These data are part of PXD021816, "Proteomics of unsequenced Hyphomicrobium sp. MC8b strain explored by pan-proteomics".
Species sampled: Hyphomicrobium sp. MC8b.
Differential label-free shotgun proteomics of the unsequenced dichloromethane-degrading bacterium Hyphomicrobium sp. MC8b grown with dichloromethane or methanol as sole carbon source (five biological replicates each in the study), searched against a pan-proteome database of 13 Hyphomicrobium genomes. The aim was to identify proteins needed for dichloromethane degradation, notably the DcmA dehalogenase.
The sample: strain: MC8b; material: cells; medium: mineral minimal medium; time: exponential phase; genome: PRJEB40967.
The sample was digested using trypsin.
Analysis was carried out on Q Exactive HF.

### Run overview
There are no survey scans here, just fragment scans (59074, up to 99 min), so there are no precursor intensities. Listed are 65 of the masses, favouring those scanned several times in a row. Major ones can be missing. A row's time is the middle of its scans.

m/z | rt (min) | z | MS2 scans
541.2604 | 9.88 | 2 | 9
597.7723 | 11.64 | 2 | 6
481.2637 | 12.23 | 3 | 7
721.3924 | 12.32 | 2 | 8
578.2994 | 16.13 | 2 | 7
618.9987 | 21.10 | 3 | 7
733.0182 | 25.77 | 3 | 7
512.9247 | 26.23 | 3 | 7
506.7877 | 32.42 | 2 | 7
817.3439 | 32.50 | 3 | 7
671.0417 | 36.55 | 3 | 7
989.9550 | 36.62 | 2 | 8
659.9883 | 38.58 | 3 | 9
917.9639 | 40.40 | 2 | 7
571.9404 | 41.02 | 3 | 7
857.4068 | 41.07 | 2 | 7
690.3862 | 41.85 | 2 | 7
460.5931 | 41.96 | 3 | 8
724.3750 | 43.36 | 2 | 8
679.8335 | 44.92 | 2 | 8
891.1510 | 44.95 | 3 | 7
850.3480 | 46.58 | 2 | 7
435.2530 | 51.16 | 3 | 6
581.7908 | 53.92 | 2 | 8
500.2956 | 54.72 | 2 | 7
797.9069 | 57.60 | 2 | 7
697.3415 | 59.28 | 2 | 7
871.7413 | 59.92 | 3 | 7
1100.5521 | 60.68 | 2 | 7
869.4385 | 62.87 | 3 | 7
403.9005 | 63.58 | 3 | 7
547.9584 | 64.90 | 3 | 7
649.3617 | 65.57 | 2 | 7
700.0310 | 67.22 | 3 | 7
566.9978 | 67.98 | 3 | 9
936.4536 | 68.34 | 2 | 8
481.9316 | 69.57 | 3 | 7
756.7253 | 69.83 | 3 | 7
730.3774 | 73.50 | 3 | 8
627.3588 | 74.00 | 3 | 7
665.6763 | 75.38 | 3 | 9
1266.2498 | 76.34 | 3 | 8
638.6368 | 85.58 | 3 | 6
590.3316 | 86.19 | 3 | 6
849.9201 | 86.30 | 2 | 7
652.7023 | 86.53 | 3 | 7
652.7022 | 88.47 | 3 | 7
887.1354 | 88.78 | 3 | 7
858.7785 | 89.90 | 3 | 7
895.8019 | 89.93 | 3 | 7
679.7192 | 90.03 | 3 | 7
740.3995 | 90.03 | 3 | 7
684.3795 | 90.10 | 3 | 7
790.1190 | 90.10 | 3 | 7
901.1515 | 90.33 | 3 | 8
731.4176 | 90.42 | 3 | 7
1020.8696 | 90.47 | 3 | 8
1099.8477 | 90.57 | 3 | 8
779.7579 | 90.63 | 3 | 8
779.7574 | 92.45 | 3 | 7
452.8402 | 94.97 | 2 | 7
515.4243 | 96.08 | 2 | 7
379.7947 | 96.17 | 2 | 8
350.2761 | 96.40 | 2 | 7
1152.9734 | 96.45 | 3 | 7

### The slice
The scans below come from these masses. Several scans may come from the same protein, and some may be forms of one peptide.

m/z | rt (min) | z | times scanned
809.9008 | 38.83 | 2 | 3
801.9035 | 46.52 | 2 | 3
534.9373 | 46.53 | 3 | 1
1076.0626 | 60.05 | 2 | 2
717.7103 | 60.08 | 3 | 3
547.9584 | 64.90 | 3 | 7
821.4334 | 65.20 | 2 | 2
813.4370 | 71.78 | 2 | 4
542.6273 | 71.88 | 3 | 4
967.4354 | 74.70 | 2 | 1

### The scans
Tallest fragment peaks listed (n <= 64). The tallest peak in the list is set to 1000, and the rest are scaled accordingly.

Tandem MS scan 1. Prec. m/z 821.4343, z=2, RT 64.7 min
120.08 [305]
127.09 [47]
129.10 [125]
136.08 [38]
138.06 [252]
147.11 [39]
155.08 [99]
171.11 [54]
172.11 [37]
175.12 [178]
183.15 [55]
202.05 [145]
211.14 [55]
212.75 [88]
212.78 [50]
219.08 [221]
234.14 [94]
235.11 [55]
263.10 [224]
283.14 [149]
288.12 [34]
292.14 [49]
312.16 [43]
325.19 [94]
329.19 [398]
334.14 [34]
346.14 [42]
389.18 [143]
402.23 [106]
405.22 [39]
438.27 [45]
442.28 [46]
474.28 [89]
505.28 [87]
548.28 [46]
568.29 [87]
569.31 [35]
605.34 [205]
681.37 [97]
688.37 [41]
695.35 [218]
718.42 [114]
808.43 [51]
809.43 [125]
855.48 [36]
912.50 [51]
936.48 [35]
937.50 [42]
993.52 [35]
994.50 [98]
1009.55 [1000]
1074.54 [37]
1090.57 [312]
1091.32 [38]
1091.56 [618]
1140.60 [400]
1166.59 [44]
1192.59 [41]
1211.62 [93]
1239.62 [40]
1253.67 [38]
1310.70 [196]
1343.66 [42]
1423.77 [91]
Likeliest peptide: AM(ox)LGIMPGHIYLPGR
Match confidence: 99%
Assigned peaks: 1009.55 [y9], 1140.60 [y10], 329.19 [y3], 219.08 [b2], 605.34 [y5], 1310.70 [y12], 175.12 [y1], 389.18 [b4], 718.42 [y6], 155.08 [b2-CH4SO], 681.37 [internal PGHIYL], 325.19 [b4-CH4SO], 1423.77 [y13], 505.28 [y9^2], 568.29 [internal PGHIY], 211.14 [internal LP], 183.15 [internal LP-CO], 171.11 [internal LG], 912.50 [y8], 292.14 [internal PGH], 442.28 [y4], 438.27 [b5-CH4SO], 312.16 [y3-NH3], 405.22 [internal PGHI], 136.08 [immonium Y], 1253.67 [y11], 855.48 [y7], 569.31 [b6-CH4SO]

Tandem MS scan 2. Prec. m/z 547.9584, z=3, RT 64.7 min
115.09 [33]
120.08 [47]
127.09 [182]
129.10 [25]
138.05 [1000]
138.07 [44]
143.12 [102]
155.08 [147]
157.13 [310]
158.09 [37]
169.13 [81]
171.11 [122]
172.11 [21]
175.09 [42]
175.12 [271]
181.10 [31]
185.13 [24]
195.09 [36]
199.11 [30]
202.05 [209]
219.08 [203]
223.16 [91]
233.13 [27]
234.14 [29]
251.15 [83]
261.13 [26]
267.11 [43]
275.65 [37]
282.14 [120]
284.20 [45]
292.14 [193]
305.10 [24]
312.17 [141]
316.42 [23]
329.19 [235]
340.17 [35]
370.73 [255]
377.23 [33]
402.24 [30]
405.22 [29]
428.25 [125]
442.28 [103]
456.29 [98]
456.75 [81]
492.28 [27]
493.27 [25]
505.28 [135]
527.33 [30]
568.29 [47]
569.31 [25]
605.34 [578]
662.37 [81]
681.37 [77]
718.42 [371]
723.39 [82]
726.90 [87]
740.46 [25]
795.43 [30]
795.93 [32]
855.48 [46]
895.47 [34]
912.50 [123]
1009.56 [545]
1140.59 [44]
The same neutral mass as scan 1, in a different charge state and at about the same time. Shared peaks include scan 1's y4, y5, y6, y7, y8, y9, y9^2 and y10.
Likeliest peptide: AM(ox)LGIMPGHIYLPGR
Match confidence: 99%
Assigned peaks: 605.34 [y5], 1009.56 [y9], 718.42 [y6], 175.12 [y1], 329.19 [y3], 219.08 [b2], 292.14 [internal PGH], 155.08 [b2-CH4SO], 312.17 [y3-NH3], 505.28 [y9^2], 428.25 [y7^2], 912.50 [y8], 171.11 [internal LG], 442.28 [y4], 143.12 [internal LG-CO], 223.16 [internal HI-CO], 251.15 [internal HI], 723.39 [b8-CH4SO], 456.75 [y8^2], 681.37 [internal PGHIYL], 568.29 [internal PGHIY], 855.48 [y7], 284.20 [internal LGI], 1140.59 [y10], 158.09 [y1-NH3], 195.09 [internal GH], 895.47 [y8-NH3], 405.22 [internal PGHI], 233.13 [internal M(ox)L-CO], 261.13 [internal M(ox)L], 569.31 [b6-CH4SO]

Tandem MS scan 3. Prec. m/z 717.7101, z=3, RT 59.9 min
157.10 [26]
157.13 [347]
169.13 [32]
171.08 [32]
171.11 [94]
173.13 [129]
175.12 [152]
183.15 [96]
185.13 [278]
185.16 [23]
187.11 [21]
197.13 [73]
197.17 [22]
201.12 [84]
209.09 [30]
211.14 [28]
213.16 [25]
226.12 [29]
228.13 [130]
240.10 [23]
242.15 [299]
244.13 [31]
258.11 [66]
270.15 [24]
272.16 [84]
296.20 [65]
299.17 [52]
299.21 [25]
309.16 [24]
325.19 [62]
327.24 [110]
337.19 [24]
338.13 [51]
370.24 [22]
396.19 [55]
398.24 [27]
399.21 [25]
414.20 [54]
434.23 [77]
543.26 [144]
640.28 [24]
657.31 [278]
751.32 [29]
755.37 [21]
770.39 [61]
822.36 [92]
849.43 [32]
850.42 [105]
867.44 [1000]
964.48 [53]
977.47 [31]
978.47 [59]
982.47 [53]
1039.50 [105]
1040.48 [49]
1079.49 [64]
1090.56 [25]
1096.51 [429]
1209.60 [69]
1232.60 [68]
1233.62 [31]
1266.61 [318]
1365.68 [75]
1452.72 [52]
Likeliest peptide: ALGIGVSTSVGIGGDPINGSSHR
Match confidence: 99%
Assigned peaks: 867.44 [y8], 1096.51 [y11], 157.13 [a2], 1266.61 [y13], 242.15 [b3], 185.13 [b2], 657.31 [y6], 175.12 [y1], 543.26 [y5], 228.13 [internal IN], 1039.50 [y10], 850.42 [y8-NH3], 183.15 [internal PI-CO], 171.11 [internal LG], 434.23 [y8^2], 1365.68 [y14], 1209.60 [y12], 1079.49 [y11-NH3], 325.19 [internal PIN], 770.39 [y7], 982.47 [y9], 1452.72 [y15], 849.43 [y8-H2O], 244.13 [internal GVS], 226.12 [internal GVS-H2O], 211.14 [internal PI], 157.10 [internal GV], 399.21 [y3], 640.28 [y6-NH3], 187.11 [internal VS]

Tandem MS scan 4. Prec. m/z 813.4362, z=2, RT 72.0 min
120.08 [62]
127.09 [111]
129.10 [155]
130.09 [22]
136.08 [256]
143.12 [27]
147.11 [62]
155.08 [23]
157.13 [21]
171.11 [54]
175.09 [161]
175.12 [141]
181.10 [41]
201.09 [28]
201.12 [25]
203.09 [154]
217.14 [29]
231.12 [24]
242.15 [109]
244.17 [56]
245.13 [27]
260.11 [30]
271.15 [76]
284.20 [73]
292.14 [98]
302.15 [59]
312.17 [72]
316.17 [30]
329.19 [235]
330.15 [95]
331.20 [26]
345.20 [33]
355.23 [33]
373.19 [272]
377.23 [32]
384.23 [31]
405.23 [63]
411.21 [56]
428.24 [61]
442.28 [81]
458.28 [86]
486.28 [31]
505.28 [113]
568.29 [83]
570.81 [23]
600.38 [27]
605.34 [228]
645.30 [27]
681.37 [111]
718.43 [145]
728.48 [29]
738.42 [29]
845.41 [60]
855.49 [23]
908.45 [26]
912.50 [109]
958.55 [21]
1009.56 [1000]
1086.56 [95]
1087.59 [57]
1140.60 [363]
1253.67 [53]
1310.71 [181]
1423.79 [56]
Against scan 2, the neutral mass is about 16.00 Da lighter. The peaks in common include scan 2's y5, y6, y7, y7^2, y8, y9, y9^2 and y10. Shifted by that mass: that scan's b2 to 203.09.
Likeliest peptide: AMLGIMPGHIYLPGR
Match confidence: 99%
Assigned peaks: 1009.56 [y9], 1140.60 [y10], 373.19 [b4], 136.08 [immonium Y], 329.19 [y3], 605.34 [y5], 1310.71 [y12], 175.09 [a2], 203.09 [b2], 718.43 [y6], 175.12 [y1], 505.28 [y9^2], 681.37 [internal PGHIYL], 127.09 [internal PG-CO], 912.50 [y8], 292.14 [internal PGH], 458.28 [a5], 568.29 [internal PGHIY], 442.28 [y4], 284.20 [internal LGI], 312.17 [y3-NH3], 405.23 [internal PGHI], 428.24 [y7^2], 302.15 [internal MLG], 1423.79 [y13], 171.11 [internal LG], 1253.67 [y11], 345.20 [a4], 486.28 [b5], 316.17 [b3], 217.14 [internal ML-CO], 143.12 [internal LG-CO], 245.13 [internal ML], 908.45 [b9], 155.08 [internal PG], 855.49 [y7], 570.81 [y10^2]

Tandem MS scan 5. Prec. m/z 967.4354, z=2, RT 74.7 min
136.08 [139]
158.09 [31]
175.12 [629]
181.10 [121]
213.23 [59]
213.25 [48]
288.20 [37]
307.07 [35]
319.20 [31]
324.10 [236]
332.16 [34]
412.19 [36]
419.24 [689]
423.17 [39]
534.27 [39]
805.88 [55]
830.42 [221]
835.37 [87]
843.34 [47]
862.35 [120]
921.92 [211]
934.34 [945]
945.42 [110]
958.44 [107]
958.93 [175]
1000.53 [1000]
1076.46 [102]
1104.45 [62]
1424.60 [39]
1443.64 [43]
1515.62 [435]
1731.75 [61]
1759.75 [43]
Likeliest peptide: YC(cam)VC(cam)ITDGIPAQDMIR with a sodium ion in place of a proton (+21.982 Da); the site is not settled
Match confidence: 90%
Assigned peaks: 1000.53 [y9], 934.34 [b7], 419.24 [y3], 175.12 [y1], 1515.62 [b13], 324.10 [b2], 830.42 [y7], 958.93 [prec-NH3^2], 136.08 [immonium Y], 958.44 [prec-H2O^2], 1104.45 [b9], 1731.75 [a15], 805.88 [y14^2], 1759.75 [b15], 534.27 [y4], 423.17 [b3], 288.20 [y2], 412.19 [internal PAQD], 158.09 [y1-NH3]

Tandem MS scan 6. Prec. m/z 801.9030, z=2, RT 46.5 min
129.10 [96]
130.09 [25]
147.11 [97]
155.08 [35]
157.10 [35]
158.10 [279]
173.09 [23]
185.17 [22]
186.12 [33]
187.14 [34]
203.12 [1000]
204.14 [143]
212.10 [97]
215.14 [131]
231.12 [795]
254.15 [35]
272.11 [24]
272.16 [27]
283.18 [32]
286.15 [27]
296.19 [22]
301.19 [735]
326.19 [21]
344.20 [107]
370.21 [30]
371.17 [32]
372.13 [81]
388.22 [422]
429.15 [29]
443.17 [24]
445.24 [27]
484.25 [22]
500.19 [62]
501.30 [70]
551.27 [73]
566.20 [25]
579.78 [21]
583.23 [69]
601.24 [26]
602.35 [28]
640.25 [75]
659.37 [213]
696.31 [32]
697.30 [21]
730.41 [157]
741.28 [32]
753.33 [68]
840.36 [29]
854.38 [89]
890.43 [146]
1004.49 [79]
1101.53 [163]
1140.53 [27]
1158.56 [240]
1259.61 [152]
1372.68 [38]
Likeliest peptide: MVLTGPNC(cam)AGTISPGK
Match confidence: 99%
Assigned peaks: 203.12 [a2], 231.12 [b2], 301.19 [y3], 388.22 [y4], 1158.56 [y12], 659.37 [y7], 1101.53 [y11], 730.41 [y8], 1259.61 [y13], 890.43 [y9], 204.14 [y2], 215.14 [internal LT], 344.20 [b3], 147.11 [y1], 212.10 [internal PN], 129.10 [y1-H2O], 372.13 [internal PNC(cam)], 1004.49 [y10], 551.27 [y11^2], 501.30 [y5], 500.19 [internal PNC(cam)AG], 1372.68 [y14], 254.15 [internal LTG-H2O], 155.08 [internal GP], 187.14 [internal LT-CO], 186.12 [y2-H2O], 283.18 [y3-H2O], 370.21 [y4-H2O], 602.35 [y6], 272.16 [internal LTG], 445.24 [b4], 601.24 [internal PNC(cam)AGT], 130.09 [y1-NH3], 443.17 [internal PNC(cam)A], 579.78 [y12^2], 326.19 [b3-H2O]

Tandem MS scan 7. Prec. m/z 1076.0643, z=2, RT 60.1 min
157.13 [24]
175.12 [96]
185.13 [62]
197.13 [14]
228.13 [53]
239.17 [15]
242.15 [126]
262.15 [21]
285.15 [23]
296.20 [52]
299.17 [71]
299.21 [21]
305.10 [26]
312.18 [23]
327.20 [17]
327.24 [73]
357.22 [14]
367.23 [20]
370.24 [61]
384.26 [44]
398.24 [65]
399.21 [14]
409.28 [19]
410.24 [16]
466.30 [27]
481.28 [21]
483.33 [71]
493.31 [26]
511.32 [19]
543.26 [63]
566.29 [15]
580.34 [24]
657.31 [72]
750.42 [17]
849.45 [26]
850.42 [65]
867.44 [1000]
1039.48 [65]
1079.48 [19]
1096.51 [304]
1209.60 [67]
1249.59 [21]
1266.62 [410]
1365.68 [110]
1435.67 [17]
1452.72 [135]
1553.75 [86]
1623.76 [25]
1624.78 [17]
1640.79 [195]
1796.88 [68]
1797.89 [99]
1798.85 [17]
Same neutral mass as scan 3, in a different charge state and at about the same time. The peaks in common include scan 3's y6, y8, y10, y11, y12, y13, y14 and y15.
Likeliest peptide: ALGIGVSTSVGIGGDPINGSSHR
Match confidence: 99%
Assigned peaks: 867.44 [y8], 1266.62 [y13], 1096.51 [y11], 1640.79 [y17], 1452.72 [y15], 242.15 [b3], 1365.68 [y14], 1797.89 [y19 M+1], 175.12 [y1], 657.31 [y6], 483.33 [a6], 1796.88 [y19], 1209.60 [y12], 1039.48 [y10], 850.42 [y8-NH3], 543.26 [y5], 185.13 [b2], 228.13 [internal IN], 493.31 [b6-H2O], 1623.76 [y17-NH3], 157.13 [a2], 580.34 [b7-H2O], 312.18 [y2], 285.15 [internal ING], 1249.59 [y13-NH3], 511.32 [b6], 1079.48 [y11-NH3], 327.20 [internal GIGV], 399.21 [y3], 357.22 [internal IGVS]

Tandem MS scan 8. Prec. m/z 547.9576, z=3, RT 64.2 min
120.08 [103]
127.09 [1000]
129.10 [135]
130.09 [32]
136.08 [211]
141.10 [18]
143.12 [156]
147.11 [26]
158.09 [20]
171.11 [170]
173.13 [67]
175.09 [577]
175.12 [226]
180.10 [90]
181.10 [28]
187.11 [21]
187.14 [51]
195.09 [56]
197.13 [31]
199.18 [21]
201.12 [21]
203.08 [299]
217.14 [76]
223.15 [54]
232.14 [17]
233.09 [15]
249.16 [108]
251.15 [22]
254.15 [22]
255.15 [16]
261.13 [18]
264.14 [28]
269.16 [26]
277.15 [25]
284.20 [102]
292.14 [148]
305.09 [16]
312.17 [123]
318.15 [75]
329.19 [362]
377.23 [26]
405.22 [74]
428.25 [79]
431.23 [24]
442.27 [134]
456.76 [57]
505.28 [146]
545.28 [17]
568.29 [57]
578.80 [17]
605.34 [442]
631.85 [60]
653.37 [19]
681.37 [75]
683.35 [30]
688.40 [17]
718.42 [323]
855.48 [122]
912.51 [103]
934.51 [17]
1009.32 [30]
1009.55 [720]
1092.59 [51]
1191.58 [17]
Same precursor as scan 2. A modification may sit on another residue here, which would move the fragments between the two sites. Shared peaks include that scan's y5, y6, y7, y7^2, y8, y8^2, y9 and y9^2.
Likeliest peptide: AMLGIM(ox)PGHIYLPGR
Match confidence: 99%
Assigned peaks: 1009.55 [y9], 175.09 [a2], 605.34 [y5], 329.19 [y3], 718.42 [y6], 203.08 [b2], 175.12 [y1], 136.08 [immonium Y], 171.11 [internal LG], 143.12 [internal LG-CO], 292.14 [internal PGH], 505.28 [y9^2], 442.27 [y4], 312.17 [y3-NH3], 855.48 [y7], 249.16 [internal IY-CO], 912.51 [y8], 284.20 [internal LGI], 428.25 [y7^2], 318.15 [internal GIM(ox)], 681.37 [internal PGHIYL], 405.22 [internal PGHI], 456.76 [y8^2], 568.29 [internal PGHIY], 195.09 [internal GH], 223.15 [internal HI-CO], 1092.59 [y10-CH4SO], 277.15 [internal IY], 431.23 [internal LGIM(ox)], 251.15 [internal HI], 158.09 [y1-NH3], 261.13 [internal IM(ox)], 578.80 [y10^2], 232.14 [y2]

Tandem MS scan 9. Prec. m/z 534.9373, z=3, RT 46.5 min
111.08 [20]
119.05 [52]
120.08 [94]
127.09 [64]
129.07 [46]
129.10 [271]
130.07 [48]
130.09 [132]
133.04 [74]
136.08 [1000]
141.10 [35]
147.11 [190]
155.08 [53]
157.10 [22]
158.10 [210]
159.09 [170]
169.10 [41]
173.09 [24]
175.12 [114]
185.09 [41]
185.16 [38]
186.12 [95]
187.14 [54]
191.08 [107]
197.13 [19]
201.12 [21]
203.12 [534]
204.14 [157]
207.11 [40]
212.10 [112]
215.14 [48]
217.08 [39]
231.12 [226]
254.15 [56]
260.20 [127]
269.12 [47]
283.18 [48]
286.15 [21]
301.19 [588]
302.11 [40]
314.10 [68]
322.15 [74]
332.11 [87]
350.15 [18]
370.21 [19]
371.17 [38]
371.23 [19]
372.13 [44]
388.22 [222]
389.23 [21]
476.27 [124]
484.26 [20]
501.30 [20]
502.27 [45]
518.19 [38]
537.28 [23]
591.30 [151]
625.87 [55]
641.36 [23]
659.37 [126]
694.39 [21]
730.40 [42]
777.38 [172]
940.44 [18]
Same neutral mass as scan 6, at another charge and at about the same time. Recurring here: that scan's b2, y1, y2, y3, y4, y5, y7 and y8.
Likeliest peptide: MVLTGPNC(cam)AGTISPGK
Match confidence: 99%
Assigned peaks: 301.19 [y3], 203.12 [a2], 129.10 [y1-H2O], 231.12 [b2], 388.22 [y4], 147.11 [y1], 204.14 [y2], 130.09 [y1-NH3], 659.37 [y7], 186.12 [y2-H2O], 133.04 [immonium C(cam)], 283.18 [y3-H2O], 269.12 [internal GPN], 502.27 [b5], 372.13 [internal PNC(cam)], 730.40 [y8], 641.36 [y7-H2O], 484.26 [b5-H2O], 501.30 [y5], 370.21 [y4-H2O], 371.23 [internal VLTG]

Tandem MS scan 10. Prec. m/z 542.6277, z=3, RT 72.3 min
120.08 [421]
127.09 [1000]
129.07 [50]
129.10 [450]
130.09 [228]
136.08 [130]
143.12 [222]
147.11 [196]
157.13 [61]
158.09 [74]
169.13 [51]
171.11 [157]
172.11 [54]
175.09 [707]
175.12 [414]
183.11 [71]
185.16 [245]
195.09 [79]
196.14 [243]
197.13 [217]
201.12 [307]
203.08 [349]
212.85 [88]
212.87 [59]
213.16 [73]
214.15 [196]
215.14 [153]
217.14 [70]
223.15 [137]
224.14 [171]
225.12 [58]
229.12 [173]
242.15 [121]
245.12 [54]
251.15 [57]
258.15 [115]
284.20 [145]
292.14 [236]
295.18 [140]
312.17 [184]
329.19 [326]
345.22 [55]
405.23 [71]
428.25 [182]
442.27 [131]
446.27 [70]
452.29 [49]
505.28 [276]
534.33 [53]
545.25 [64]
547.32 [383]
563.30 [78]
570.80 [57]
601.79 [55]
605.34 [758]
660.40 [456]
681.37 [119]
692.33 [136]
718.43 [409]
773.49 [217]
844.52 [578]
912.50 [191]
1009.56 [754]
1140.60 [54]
The same neutral mass as scan 4, in a different charge state and at about the same time. Shared peaks include scan 4's y5, y6, y7^2, y8, y9, y9^2, y10 and y10^2.
Likeliest peptide: AMLGIMPGHIYLPGR
Match confidence: 99%
Assigned peaks: 605.34 [y5], 1009.56 [y9], 175.09 [a2], 175.12 [y1], 718.43 [y6], 203.08 [b2], 329.19 [y3], 505.28 [y9^2], 292.14 [internal PGH], 912.50 [y8], 312.17 [y3-NH3], 428.25 [y7^2], 284.20 [internal LGI], 442.27 [y4], 136.08 [immonium Y], 681.37 [internal PGHIYL], 158.09 [y1-NH3], 405.23 [internal PGHI], 570.80 [y10^2], 1140.60 [y10]
Looks chimeric with: QLAILTAISR, charge 2, m/z 543.34; its peaks: 242.15 [b2], 446.27 [y4], 547.32 [y5], 660.40 [y6], 773.49 [y7], 844.52 [y8]

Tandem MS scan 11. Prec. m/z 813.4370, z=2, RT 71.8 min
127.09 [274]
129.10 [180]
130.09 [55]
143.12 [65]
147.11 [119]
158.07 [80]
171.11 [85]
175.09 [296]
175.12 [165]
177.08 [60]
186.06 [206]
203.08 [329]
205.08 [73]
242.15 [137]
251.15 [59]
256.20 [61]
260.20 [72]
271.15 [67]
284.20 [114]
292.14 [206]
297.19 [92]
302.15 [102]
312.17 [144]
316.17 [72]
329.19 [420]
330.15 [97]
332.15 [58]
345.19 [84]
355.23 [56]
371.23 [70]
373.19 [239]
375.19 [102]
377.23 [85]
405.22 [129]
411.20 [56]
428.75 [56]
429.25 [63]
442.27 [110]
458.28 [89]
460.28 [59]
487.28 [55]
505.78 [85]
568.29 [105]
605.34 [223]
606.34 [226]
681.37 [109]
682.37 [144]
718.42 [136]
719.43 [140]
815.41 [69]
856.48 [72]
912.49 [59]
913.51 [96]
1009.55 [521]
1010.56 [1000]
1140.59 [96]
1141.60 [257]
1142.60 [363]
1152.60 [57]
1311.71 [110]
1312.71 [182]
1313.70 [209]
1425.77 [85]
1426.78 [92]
Same precursor as scan 4 and at about the same time. Shared peaks include scan 4's y1, y3, y4, y5, y6, y8, y9 and y10.
Likeliest peptide: AMLGIMPGHIYLPGR
Match confidence: 99%
Assigned peaks: 1009.55 [y9], 329.19 [y3], 203.08 [b2], 175.09 [a2], 373.19 [b4], 605.34 [y5], 292.14 [internal PGH], 175.12 [y1], 312.17 [y3-NH3], 718.42 [y6], 405.22 [internal PGHI], 284.20 [internal LGI], 442.27 [y4], 681.37 [internal PGHIYL], 568.29 [internal PGHIY], 302.15 [internal MLG], 1140.59 [y10], 345.19 [a4], 316.17 [b3], 912.49 [y8]

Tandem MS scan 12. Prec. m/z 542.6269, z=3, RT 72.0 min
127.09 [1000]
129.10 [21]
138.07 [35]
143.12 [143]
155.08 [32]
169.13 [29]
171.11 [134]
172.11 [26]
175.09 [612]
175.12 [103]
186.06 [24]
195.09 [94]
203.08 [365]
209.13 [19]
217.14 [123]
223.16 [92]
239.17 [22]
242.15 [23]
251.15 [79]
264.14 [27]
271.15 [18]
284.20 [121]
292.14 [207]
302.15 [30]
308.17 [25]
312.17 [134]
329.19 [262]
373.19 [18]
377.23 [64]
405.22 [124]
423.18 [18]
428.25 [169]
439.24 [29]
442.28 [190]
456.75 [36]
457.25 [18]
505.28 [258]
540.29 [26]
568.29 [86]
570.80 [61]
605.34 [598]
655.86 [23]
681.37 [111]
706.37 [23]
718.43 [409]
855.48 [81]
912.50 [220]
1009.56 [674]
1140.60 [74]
Same neutral mass as scan 11, in a different charge state and at about the same time. Shared peaks include that scan's y1, y3, y4, y5, y6, y8, y9 and y10.
Likeliest peptide: AMLGIMPGHIYLPGR
Match confidence: 99%
Assigned peaks: 127.09 [internal PG-CO], 1009.56 [y9], 175.09 [a2], 605.34 [y5], 718.43 [y6], 203.08 [b2], 329.19 [y3], 505.28 [y9^2], 912.50 [y8], 292.14 [internal PGH], 442.28 [y4], 428.25 [y7^2], 143.12 [internal LG-CO], 171.11 [internal LG], 312.17 [y3-NH3], 405.22 [internal PGHI], 284.20 [internal LGI], 681.37 [internal PGHIYL], 175.12 [y1], 195.09 [internal GH], 223.16 [internal HI-CO], 568.29 [internal PGHIY], 855.48 [y7], 251.15 [internal HI], 1140.60 [y10], 570.80 [y10^2], 456.75 [y8^2], 155.08 [internal PG], 302.15 [internal MLG], 308.17 [internal GHI], 655.86 [y12^2], 373.19 [b4], 423.18 [internal MPGH]

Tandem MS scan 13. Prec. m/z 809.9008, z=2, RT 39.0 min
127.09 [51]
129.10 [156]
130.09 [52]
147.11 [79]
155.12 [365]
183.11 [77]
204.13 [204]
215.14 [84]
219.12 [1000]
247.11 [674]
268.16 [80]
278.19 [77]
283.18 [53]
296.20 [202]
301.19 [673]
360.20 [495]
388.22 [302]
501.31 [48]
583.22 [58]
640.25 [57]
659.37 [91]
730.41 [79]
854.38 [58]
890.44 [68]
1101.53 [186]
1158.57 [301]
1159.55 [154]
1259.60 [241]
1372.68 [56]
Relative to scan 6, the neutral mass is about 16.00 Da heavier. Shared peaks include that scan's y5, y7, y8, y9, y11, y12, y13 and y14. Moved by the same mass: scan 6's b2 to 247.11, b3 to 360.20.
Likeliest peptide: M(ox)VLTGPNC(cam)AGTISPGK
Match confidence: 99%
Assigned peaks: 219.12 [a2], 247.11 [b2], 301.19 [y3], 360.20 [b3], 388.22 [y4], 1158.57 [y12], 1259.60 [y13], 204.13 [y2], 296.20 [b3-CH4SO], 1101.53 [y11], 129.10 [y1-H2O], 659.37 [y7], 215.14 [internal LT], 147.11 [y1], 730.41 [y8], 183.11 [b2-CH4SO], 890.44 [y9], 1372.68 [y14], 283.18 [y3-H2O], 130.09 [y1-NH3], 501.31 [y5]

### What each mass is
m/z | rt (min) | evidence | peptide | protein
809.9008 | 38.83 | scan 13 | M(ox)VLTGPNC(cam)AGTISPGK | sucD
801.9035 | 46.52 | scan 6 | MVLTGPNC(cam)AGTISPGK | sucD
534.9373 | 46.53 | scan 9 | MVLTGPNC(cam)AGTISPGK | sucD
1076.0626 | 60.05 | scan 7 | ALGIGVSTSVGIGGDPINGSSHR | sucD
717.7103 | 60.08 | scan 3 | ALGIGVSTSVGIGGDPINGSSHR | sucD
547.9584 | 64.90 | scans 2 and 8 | AM(ox)LGIMPGHIYLPGR | sucD
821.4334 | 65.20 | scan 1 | AM(ox)LGIMPGHIYLPGR | sucD
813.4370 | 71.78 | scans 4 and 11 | AMLGIMPGHIYLPGR | sucD
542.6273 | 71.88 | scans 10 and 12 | AMLGIMPGHIYLPGR | sucD
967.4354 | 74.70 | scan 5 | YC(cam)VC(cam)ITDGIPAQDMIR with a sodium ion in place of a proton (+21.982 Da) (unlocalised) | sucD

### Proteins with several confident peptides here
- Scans 1, 2, 3, 4, 5, 6, 7, 8, 9, 10, 11, 12 and 13: 4 peptides of Succinate--CoA ligase [ADP-forming] subunit alpha (sucD, A0A1I7NRM8, Hyphomicrobium facile). These scans cover residues 92-107, 121-151 and 171-193 of its 299 residues.